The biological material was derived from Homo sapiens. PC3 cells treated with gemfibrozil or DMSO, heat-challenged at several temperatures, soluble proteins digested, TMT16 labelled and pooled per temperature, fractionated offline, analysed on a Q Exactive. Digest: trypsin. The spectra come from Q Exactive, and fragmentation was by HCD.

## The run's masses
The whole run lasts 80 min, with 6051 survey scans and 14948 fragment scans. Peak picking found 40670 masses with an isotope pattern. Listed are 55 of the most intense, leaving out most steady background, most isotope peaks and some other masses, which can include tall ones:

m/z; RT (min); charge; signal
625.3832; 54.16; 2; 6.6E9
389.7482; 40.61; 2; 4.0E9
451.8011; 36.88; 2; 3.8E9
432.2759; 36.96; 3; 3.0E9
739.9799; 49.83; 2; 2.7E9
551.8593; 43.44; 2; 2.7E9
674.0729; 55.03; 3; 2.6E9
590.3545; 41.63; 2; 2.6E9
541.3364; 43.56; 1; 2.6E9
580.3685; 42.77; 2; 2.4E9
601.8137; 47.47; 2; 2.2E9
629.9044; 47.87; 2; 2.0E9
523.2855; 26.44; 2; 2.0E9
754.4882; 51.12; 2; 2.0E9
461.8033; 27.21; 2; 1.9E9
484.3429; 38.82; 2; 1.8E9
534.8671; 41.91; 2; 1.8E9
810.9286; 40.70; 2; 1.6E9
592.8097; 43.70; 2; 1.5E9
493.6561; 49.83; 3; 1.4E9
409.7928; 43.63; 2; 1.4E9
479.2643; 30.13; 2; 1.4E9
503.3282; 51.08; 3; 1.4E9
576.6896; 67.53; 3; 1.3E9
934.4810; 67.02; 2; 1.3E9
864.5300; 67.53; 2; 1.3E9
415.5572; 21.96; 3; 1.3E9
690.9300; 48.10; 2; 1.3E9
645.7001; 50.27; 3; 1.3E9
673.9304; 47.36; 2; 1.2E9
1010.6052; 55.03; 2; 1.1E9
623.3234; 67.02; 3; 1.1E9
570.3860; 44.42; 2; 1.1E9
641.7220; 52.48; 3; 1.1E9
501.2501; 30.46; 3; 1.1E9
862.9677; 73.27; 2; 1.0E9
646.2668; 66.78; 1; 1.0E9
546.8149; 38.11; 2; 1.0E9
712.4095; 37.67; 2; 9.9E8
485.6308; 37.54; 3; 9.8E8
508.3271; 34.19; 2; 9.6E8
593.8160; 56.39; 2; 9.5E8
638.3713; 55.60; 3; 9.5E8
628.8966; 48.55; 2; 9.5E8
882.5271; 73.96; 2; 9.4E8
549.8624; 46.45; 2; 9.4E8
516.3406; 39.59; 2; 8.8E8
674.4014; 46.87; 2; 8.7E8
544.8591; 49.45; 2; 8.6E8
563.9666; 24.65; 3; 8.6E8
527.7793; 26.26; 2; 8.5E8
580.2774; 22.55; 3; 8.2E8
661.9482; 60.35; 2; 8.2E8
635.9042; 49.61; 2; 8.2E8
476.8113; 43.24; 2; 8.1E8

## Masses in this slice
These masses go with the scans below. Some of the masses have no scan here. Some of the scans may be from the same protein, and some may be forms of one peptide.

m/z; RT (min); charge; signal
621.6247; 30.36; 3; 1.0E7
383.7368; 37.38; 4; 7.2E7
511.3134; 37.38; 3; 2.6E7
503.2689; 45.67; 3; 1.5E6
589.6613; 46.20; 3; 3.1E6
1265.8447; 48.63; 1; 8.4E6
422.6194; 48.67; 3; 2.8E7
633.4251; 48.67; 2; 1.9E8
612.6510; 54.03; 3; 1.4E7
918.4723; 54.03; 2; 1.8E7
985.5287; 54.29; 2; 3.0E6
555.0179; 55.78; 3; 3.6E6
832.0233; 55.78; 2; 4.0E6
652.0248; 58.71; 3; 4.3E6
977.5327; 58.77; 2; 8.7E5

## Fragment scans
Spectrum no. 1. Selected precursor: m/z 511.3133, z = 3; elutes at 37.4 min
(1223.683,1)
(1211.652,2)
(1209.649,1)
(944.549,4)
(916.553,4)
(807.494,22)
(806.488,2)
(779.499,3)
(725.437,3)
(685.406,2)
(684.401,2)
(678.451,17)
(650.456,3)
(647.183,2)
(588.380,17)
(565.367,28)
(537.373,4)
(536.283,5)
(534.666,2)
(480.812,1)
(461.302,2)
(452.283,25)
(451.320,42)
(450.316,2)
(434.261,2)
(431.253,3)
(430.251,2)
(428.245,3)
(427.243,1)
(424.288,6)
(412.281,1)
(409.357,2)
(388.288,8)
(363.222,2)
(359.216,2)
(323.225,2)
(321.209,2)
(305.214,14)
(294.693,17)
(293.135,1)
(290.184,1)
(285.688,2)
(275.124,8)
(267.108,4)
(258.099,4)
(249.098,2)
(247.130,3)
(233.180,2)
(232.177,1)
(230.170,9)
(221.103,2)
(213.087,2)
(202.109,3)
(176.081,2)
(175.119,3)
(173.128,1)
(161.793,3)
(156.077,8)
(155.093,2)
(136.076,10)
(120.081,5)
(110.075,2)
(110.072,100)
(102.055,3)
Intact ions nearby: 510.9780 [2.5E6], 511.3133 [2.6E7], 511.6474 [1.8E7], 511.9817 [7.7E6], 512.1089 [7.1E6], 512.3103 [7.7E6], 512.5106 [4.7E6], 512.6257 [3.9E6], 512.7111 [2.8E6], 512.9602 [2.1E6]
Match: (tmtpro)-FLLEHHK(tmtpro)
Confidence in the match: firm
Other candidates: none close
Peak assignments: 110.072: immonium H; 451.320: y1; 565.367: b2; 452.283: b1; 807.494: b4; 588.380: y2; 294.693: y2²⁺; 678.451: b3; 305.214: cleaved tag; 275.124: int. HH; 424.288: a1; 120.081: immonium F; 267.108: int. EH; 537.373: a2; 916.553: a5; 944.549: b5; 779.499: a4; 102.055: immonium E; 650.456: a3; 247.130: int. HH-CO; 725.437: y3; 363.222: y3²⁺; 249.098: int. EH-H2O

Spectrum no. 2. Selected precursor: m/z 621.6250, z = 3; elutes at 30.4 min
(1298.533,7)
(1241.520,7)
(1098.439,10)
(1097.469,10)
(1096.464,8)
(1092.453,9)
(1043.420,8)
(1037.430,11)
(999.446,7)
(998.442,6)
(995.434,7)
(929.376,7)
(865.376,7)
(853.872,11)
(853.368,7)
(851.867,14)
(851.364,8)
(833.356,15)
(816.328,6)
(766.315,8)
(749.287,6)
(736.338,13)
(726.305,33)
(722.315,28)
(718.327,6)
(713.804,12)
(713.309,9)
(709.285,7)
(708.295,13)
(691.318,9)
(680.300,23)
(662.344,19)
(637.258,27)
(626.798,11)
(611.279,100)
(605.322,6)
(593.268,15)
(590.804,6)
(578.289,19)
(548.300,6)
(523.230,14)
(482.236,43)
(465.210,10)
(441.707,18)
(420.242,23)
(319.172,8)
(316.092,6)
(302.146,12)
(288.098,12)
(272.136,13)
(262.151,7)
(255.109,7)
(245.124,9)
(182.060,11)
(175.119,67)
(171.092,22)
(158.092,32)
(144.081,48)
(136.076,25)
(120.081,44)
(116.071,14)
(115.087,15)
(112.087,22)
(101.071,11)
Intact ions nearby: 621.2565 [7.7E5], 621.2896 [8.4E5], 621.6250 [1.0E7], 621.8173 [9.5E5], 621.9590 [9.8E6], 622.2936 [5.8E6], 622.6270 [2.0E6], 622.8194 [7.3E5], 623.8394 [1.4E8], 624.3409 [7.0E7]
Match: (tmtpro)-DQGGFGDRN(deam)EYGSR
Confidence in the match: firm
Other candidates: none close
Peak assignments: 611.279: y5; 175.119: y1; 120.081: immonium F; 482.236: y4; 726.305: y6; 158.092: y1-NH3; 722.315: y13²⁺; 136.076: immonium Y; 420.242: b1; 112.087: immonium R-NH3; 662.344: b4; 441.707: y7²⁺; 593.268: y5-H2O; 272.136: int. DR; 708.295: y6-H2O; 302.146: y3-NH3; 713.804: y13-NH3²⁺; 101.071: immonium Q; 1037.430: y9-NH3; 626.798: b9²⁺; 465.210: y4-NH3; 245.124: y2-NH3; 713.309: y13-H2O²⁺; 691.318: b10²⁺; 319.172: y3; 1298.533: y12-NH3; 262.151: y2; 709.285: y6-NH3; 865.376: y7-NH3; 1241.520: y11-NH3; 605.322: b3; 548.300: b2

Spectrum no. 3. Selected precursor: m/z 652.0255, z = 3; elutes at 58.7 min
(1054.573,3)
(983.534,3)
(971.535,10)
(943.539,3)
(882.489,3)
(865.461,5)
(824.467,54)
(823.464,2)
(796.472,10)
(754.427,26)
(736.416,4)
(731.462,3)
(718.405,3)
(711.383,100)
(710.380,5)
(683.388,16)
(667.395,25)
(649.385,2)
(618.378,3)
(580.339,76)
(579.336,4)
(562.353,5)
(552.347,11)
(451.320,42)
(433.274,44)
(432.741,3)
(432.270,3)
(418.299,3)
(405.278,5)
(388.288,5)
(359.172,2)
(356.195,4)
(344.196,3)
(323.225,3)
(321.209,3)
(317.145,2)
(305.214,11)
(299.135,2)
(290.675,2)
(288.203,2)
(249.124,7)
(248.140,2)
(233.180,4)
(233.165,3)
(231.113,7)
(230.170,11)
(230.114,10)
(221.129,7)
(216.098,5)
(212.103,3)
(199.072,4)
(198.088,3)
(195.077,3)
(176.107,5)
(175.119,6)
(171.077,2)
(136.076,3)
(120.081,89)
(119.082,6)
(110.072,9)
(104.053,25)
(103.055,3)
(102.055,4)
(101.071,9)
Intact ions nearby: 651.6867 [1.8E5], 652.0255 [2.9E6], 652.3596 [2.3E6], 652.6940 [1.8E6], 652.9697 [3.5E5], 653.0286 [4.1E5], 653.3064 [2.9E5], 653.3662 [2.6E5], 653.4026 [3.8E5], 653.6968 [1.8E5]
Match: (tmtpro)-QFMIFTQSSEK(tmtpro)
Confidence in the match: firm
Other candidates: none close
Peak assignments: 711.383: b3; 120.081: immonium F; 580.339: b2; 824.467: b4; 433.274: b1; 451.320: y1; 754.427: y4; 104.053: immonium M; 667.395: y3; 683.388: a3; 305.214: cleaved tag; 552.347: a2; 230.114: int. TQ; 796.472: a4; 971.535: b5; 101.071: immonium Q; 231.113: int. FT-H2O; 249.124: int. FT; 221.129: int. FT-CO; 562.353: y2-H2O; 865.461: y5-NH3; 405.278: a1; 216.098: int. QS; 102.055: immonium E; 736.416: y4-H2O; 198.088: int. QS-H2O; 882.489: y5; 1054.573: b6-H2O; 943.539: a5; 212.103: int. TQ-H2O; 983.534: y6; 432.741: y5-H2O²⁺; 649.385: y3-H2O; 299.135: int. TQS-H2O; 317.145: int. TQS

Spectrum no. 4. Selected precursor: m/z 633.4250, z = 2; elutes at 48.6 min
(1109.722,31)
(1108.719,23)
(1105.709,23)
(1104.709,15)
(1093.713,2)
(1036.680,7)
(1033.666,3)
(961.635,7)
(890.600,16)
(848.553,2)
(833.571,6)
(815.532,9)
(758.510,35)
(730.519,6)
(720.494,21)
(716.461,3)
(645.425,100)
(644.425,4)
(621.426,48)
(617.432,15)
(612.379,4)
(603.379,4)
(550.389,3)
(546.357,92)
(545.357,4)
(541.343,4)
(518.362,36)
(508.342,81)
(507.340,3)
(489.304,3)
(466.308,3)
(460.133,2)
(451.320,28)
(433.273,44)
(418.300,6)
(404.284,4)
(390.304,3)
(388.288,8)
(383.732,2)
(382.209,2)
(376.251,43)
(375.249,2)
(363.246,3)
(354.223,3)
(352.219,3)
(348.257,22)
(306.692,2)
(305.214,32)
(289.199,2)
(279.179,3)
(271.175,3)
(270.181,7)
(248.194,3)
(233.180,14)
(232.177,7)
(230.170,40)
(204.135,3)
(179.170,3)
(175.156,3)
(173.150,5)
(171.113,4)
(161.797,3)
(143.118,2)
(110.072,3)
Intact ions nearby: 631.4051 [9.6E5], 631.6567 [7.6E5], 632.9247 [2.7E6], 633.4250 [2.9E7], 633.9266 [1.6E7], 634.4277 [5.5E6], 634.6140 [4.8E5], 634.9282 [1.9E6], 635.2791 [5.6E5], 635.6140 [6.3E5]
Match: (tmtpro)-AGLVIGK(tmtpro)
Confidence in the match: firm
Other candidates: none close
Peak assignments: 645.425: b4; 546.357: b3; 508.342: y2; 621.426: y3; 433.273: b2; 376.251: b1; 518.362: a3; 758.510: b5; 305.214: cleaved tag; 451.320: y1; 348.257: a1; 720.494: y4; 890.600: y6; 617.432: a4; 815.532: b6; 270.181: int. GLV; 833.571: y5; 730.519: a5; 171.113: int. GL; 143.118: int. GL-CO

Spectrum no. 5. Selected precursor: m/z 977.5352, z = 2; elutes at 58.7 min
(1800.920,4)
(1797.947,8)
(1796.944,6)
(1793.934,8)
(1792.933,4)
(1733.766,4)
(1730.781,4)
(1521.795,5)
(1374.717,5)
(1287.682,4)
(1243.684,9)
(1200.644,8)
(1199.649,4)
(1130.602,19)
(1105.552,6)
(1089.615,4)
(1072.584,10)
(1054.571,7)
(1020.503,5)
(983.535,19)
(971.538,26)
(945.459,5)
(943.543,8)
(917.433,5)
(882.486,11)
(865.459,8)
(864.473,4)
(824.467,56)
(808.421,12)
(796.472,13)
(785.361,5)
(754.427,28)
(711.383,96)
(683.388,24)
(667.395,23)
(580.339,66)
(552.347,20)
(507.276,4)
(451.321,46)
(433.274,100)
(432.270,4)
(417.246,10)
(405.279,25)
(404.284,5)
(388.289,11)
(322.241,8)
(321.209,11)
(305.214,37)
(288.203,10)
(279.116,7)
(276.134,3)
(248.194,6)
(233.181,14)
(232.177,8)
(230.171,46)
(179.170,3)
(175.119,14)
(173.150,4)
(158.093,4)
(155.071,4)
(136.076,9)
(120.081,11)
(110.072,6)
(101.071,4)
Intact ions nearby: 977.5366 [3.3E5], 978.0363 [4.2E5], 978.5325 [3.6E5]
The same neutral mass as scan 3, at another charge and at about the same time. Shared peaks include that scan's b3, b4, b5, y1, y3, y4, y5 and y6.
Match: (tmtpro)-QFMIFTQSSEK(tmtpro)
Confidence in the match: firm
Other candidates: none close
Peak assignments: 433.274: b1; 711.383: b3; 580.339: b2; 824.467: b4; 451.321: y1; 305.214: cleaved tag; 754.427: y4; 971.538: b5; 405.279: a1; 683.388: a3; 667.395: y3; 552.347: a2; 983.535: y6; 1130.602: y7; 796.472: a4; 120.081: immonium F; 882.486: y5; 1072.584: b6; 1243.684: y8; 1200.644: b7; 943.543: a5; 865.459: y5-NH3; 279.116: int. FM; 1054.571: b6-H2O; 1521.795: y10; 1374.717: b9; 864.473: y5-H2O; 101.071: immonium Q; 1287.682: b8

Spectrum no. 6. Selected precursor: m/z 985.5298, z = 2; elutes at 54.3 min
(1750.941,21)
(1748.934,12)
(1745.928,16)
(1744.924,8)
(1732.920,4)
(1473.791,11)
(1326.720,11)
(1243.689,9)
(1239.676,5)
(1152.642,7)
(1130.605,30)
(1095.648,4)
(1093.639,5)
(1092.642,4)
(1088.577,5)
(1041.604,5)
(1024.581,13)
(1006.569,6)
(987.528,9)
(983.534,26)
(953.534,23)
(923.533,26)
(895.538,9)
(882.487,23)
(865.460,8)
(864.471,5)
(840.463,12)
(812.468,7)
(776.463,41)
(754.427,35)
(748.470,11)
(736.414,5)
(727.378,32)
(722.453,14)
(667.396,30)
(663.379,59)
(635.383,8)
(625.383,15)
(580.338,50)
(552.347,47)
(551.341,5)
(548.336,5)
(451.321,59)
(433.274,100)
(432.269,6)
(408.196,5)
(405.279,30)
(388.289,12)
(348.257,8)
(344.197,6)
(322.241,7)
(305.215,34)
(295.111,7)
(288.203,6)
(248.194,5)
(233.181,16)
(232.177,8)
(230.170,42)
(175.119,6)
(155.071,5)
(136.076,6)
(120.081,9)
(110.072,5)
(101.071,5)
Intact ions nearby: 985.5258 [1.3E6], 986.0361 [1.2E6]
Against scan 5, the neutral mass is about 15.99 Da heavier. Shared peaks include that scan's b2, y1, y3, y4, y5, y6, y7 and y8. Moved by the same mass: scan 5's b3 to 727.378, b4 to 840.463, b5 to 987.528, b6 to 1088.577.
Match: (tmtpro)-QFM(ox)IFTQSSEK(tmtpro)
Confidence in the match: firm
Other candidates: none close
Peak assignments: 433.274: b1; 451.321: y1; 663.379: b3-CH4SO; 580.338: b2; 552.347: a2; 776.463: b4-CH4SO; 754.427: y4; 305.215: cleaved tag; 727.378: b3; 1130.605: y7; 405.279: a1; 667.396: y3; 983.534: y6; 923.533: b5-CH4SO; 953.534: precursor-CH4SO²⁺; 882.487: y5; 1024.581: b6-CH4SO; 840.463: b4; 1326.720: y9-CH4SO; 1473.791: y10-CH4SO; 1243.689: y8; 987.528: b5; 120.081: immonium F; 865.460: y5-NH3; 1152.642: b7-CH4SO; 812.468: a4; 295.111: int. FM(ox); 864.471: y5-H2O; 1239.676: b8-CH4SO; 1088.577: b6; 408.196: int. FM(ox)I; 101.071: immonium Q; 736.414: y4-H2O

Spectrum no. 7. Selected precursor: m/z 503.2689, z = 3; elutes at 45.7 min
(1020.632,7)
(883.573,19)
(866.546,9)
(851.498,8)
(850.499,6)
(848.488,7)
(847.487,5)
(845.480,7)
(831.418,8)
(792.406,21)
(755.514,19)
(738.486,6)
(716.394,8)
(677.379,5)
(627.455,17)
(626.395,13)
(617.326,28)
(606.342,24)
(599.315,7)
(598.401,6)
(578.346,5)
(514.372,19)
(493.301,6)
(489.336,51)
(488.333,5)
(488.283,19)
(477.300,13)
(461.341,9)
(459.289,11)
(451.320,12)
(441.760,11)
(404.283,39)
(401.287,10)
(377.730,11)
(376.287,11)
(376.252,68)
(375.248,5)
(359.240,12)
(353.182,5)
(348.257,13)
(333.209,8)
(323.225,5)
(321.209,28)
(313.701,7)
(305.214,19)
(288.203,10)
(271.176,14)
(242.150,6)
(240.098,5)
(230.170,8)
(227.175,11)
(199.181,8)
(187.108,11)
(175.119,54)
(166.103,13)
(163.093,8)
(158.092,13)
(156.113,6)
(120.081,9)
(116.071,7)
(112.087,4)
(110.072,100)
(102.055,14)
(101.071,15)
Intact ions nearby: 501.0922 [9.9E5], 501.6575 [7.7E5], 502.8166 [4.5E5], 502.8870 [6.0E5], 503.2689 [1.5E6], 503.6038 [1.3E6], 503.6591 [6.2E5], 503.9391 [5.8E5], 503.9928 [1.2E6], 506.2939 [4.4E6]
Match: (tmtpro)-ATEADVEEALR
Confidence in the match: firm
Other candidates: none close
Peak assignments: 376.252: b1; 175.119: y1; 617.326: y5; 606.342: b3; 792.406: b5; 305.214: cleaved tag; 488.283: y4; 271.176: y2-NH3; 102.055: immonium E; 158.092: y1-NH3; 477.300: b2; 348.257: a1; 359.240: y3; 459.289: b2-H2O; 288.203: y2; 716.394: y6; 831.418: y7; 599.315: y5-H2O; 677.379: b4; 578.346: a3; 112.087: immonium R-NH3

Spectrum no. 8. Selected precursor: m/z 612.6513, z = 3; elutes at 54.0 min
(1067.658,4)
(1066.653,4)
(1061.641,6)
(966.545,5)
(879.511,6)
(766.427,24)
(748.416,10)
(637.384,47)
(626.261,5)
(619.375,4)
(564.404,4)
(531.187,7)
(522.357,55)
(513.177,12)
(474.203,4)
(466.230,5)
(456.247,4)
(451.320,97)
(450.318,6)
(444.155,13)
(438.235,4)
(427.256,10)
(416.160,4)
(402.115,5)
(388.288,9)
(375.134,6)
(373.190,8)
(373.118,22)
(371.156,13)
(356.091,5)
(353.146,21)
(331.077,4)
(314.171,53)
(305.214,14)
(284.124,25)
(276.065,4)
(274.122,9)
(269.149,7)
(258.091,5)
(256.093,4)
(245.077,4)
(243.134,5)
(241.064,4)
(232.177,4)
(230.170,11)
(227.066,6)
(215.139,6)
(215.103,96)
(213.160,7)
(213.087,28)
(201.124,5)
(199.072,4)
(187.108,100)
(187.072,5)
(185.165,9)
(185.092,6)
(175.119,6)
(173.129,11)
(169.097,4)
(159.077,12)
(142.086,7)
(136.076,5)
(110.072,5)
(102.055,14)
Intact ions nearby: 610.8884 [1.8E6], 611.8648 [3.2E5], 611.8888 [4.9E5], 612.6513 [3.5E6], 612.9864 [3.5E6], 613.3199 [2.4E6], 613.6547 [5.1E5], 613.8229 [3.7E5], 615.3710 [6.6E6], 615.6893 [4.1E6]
Match: DVVIC(cam)PDASLEDAK(tmtpro)
Confidence in the match: firm
Other candidates: none close
Peak assignments: 187.108: a2; 451.320: y1; 215.103: b2; 522.357: y2; 314.171: b3; 637.384: y3; 213.087: int. PD; 284.124: int. PDA; 766.427: y4; 373.118: int. C(cam)PD; 305.214: cleaved tag; 102.055: immonium E; 444.155: int. C(cam)PDA; 371.156: int. PDAS; 159.077: int. AS; 173.129: int. SL-CO; 427.256: b4; 748.416: y4-H2O; 274.122: int. IC(cam); 185.165: int. VI-CO; 373.190: int. VIC(cam); 213.160: int. VI; 227.066: int. ED-H2O; 215.139: int. LE-CO; 879.511: y5; 185.092: int. PD-CO; 201.124: int. SL; 243.134: int. LE; 966.545: y6; 258.091: int. C(cam)P; 187.072: int. DA; 245.077: int. ED; 619.375: y3-H2O

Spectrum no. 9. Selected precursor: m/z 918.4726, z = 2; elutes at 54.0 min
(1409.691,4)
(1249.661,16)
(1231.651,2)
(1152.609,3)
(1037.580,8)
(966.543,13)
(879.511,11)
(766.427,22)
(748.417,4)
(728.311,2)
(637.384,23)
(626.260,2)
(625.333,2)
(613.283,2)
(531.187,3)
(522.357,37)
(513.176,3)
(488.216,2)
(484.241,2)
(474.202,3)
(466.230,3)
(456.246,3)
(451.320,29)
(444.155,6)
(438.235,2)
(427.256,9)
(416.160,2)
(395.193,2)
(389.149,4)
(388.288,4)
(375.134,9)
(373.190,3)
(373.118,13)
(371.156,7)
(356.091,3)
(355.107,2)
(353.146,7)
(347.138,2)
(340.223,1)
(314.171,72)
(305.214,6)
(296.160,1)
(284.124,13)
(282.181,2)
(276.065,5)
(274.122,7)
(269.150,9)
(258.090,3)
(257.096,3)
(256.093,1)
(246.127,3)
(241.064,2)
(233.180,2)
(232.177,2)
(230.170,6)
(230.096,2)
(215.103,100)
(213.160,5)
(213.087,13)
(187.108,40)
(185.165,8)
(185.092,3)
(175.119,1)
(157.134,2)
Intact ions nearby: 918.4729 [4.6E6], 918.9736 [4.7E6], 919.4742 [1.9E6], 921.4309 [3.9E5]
The same neutral mass as scan 8, at another charge and at about the same time. Recurring here: that scan's b3, b4, y1, y2, y3, y4, y5 and y6.
Match: DVVIC(cam)PDASLEDAK(tmtpro)
Confidence in the match: firm
Other candidates: none close
Peak assignments: 215.103: b2; 314.171: b3; 187.108: a2; 522.357: y2; 451.320: y1; 637.384: y3; 766.427: y4; 1249.661: y9; 284.124: int. PDA; 373.118: int. C(cam)PD; 966.543: y6; 213.087: int. PD; 879.511: y5; 427.256: b4; 185.165: int. VI-CO; 1037.580: y7; 274.122: int. IC(cam); 371.156: int. PDAS; 444.155: int. C(cam)PDA; 305.214: cleaved tag; 213.160: int. VI; 748.417: y4-H2O; 1409.691: y10; 246.127: int. IC(cam)-CO; 185.092: int. PD-CO; 1152.609: y8; 258.090: int. C(cam)P; 373.190: int. VIC(cam); 1231.651: y9-H2O; 484.241: int. PDASL; 613.283: int. PDASLE; 625.333: y9²⁺; 230.096: int. C(cam)P-CO; 296.160: b3-H2O

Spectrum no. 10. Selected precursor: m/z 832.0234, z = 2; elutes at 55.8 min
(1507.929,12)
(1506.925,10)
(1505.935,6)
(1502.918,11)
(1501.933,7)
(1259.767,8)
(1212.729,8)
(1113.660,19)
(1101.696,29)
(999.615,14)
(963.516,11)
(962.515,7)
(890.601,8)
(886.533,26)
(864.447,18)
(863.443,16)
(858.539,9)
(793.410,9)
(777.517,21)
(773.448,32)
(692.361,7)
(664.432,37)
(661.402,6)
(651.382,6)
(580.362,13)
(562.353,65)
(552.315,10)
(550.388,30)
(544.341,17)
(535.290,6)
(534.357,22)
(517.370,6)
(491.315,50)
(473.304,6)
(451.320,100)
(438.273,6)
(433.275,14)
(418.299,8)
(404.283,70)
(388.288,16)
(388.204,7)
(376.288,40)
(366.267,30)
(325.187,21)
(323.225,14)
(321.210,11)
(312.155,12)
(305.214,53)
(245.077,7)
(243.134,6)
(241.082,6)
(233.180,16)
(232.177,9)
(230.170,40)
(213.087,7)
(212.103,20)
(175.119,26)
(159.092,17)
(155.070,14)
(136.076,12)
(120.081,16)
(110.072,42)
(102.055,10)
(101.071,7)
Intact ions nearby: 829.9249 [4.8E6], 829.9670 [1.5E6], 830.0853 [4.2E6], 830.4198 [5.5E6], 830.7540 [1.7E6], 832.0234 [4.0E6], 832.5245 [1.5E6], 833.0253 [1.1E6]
Match: (tmtpro)-VSAPNLLNVK(tmtpro)
Confidence in the match: firm
Other candidates: none close
Peak assignments: 451.320: y1; 404.283: b1; 562.353: b3; 305.214: cleaved tag; 491.315: b2; 376.288: a1; 664.432: y3; 773.448: b5; 550.388: y2; 1101.696: y7; 886.533: b6; 534.357: a3; 325.187: int. PNL; 777.517: y4; 212.103: int. PN; 1113.660: b8; 544.341: b3-H2O; 999.615: b7; 552.315: int. PNLLN; 858.539: a6; 890.601: y5; 1259.767: y9; 1212.729: b9; 438.273: int. PNLL; 473.304: b2-H2O; 651.382: int. PNLLNV

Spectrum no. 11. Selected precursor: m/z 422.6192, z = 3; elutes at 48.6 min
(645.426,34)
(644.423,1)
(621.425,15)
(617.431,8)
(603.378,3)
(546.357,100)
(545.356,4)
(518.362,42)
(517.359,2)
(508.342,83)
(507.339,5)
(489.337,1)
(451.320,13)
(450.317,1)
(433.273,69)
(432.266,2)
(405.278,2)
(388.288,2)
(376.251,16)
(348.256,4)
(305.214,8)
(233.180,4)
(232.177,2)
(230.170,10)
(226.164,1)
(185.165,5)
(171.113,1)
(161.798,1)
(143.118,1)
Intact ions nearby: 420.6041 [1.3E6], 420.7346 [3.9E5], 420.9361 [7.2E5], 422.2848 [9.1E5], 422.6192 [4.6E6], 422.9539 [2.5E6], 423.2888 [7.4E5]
The same neutral mass as scan 4, at another charge and at about the same time. Recurring here: that scan's b1, b2, b3, b4, y1, y2 and y3.
Match: (tmtpro)-AGLVIGK(tmtpro)
Confidence in the match: firm
Other candidates: none close
Peak assignments: 546.357: b3; 508.342: y2; 433.273: b2; 518.362: a3; 645.426: b4; 376.251: b1; 621.425: y3; 451.320: y1; 617.431: a4; 305.214: cleaved tag; 348.256: a1; 405.278: a2; 171.113: int. GL; 143.118: int. GL-CO; 226.164: y1²⁺

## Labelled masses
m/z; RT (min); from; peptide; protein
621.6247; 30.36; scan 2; (tmtpro)-DQGGFGDRN(deam)EYGSR; KHSRP
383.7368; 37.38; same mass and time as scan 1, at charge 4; (tmtpro)-FLLEHHK(tmtpro); DCUN1D1
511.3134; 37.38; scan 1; (tmtpro)-FLLEHHK(tmtpro); DCUN1D1
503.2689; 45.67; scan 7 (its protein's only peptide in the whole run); (tmtpro)-ATEADVEEALR; MCM5 (rests on one peptide)
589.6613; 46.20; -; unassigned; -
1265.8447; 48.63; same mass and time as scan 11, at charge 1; (tmtpro)-AGLVIGK(tmtpro); KHSRP (or a close relative)
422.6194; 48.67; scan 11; (tmtpro)-AGLVIGK(tmtpro); KHSRP (or a close relative)
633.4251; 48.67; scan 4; (tmtpro)-AGLVIGK(tmtpro); KHSRP (or a close relative)
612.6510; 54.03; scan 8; DVVIC(cam)PDASLEDAK(tmtpro); PARK7
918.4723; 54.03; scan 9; DVVIC(cam)PDASLEDAK(tmtpro); PARK7
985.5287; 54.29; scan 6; (tmtpro)-QFM(ox)IFTQSSEK(tmtpro); DCUN1D1
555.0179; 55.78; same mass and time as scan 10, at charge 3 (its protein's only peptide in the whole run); (tmtpro)-VSAPNLLNVK(tmtpro); NEMF (rests on one peptide)
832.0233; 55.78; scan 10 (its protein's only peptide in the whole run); (tmtpro)-VSAPNLLNVK(tmtpro); NEMF (rests on one peptide)
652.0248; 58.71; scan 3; (tmtpro)-QFMIFTQSSEK(tmtpro); DCUN1D1
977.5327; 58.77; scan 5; (tmtpro)-QFMIFTQSSEK(tmtpro); DCUN1D1

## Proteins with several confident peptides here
- Scans 1, 3, 5 and 6: 2 peptides of DCN1-like protein 1 (DCUN1D1, Q96GG9). These scans cover residues 14-24 and 199-205 of its 259 residues.
- Scans 2, 4 and 11: 2 peptides of Far upstream element-binding protein 2 (KHSRP, Q92945). These scans cover residues 245-251 and 307-320 of its 711 residues. 1 of the peptides could also come from a close relative.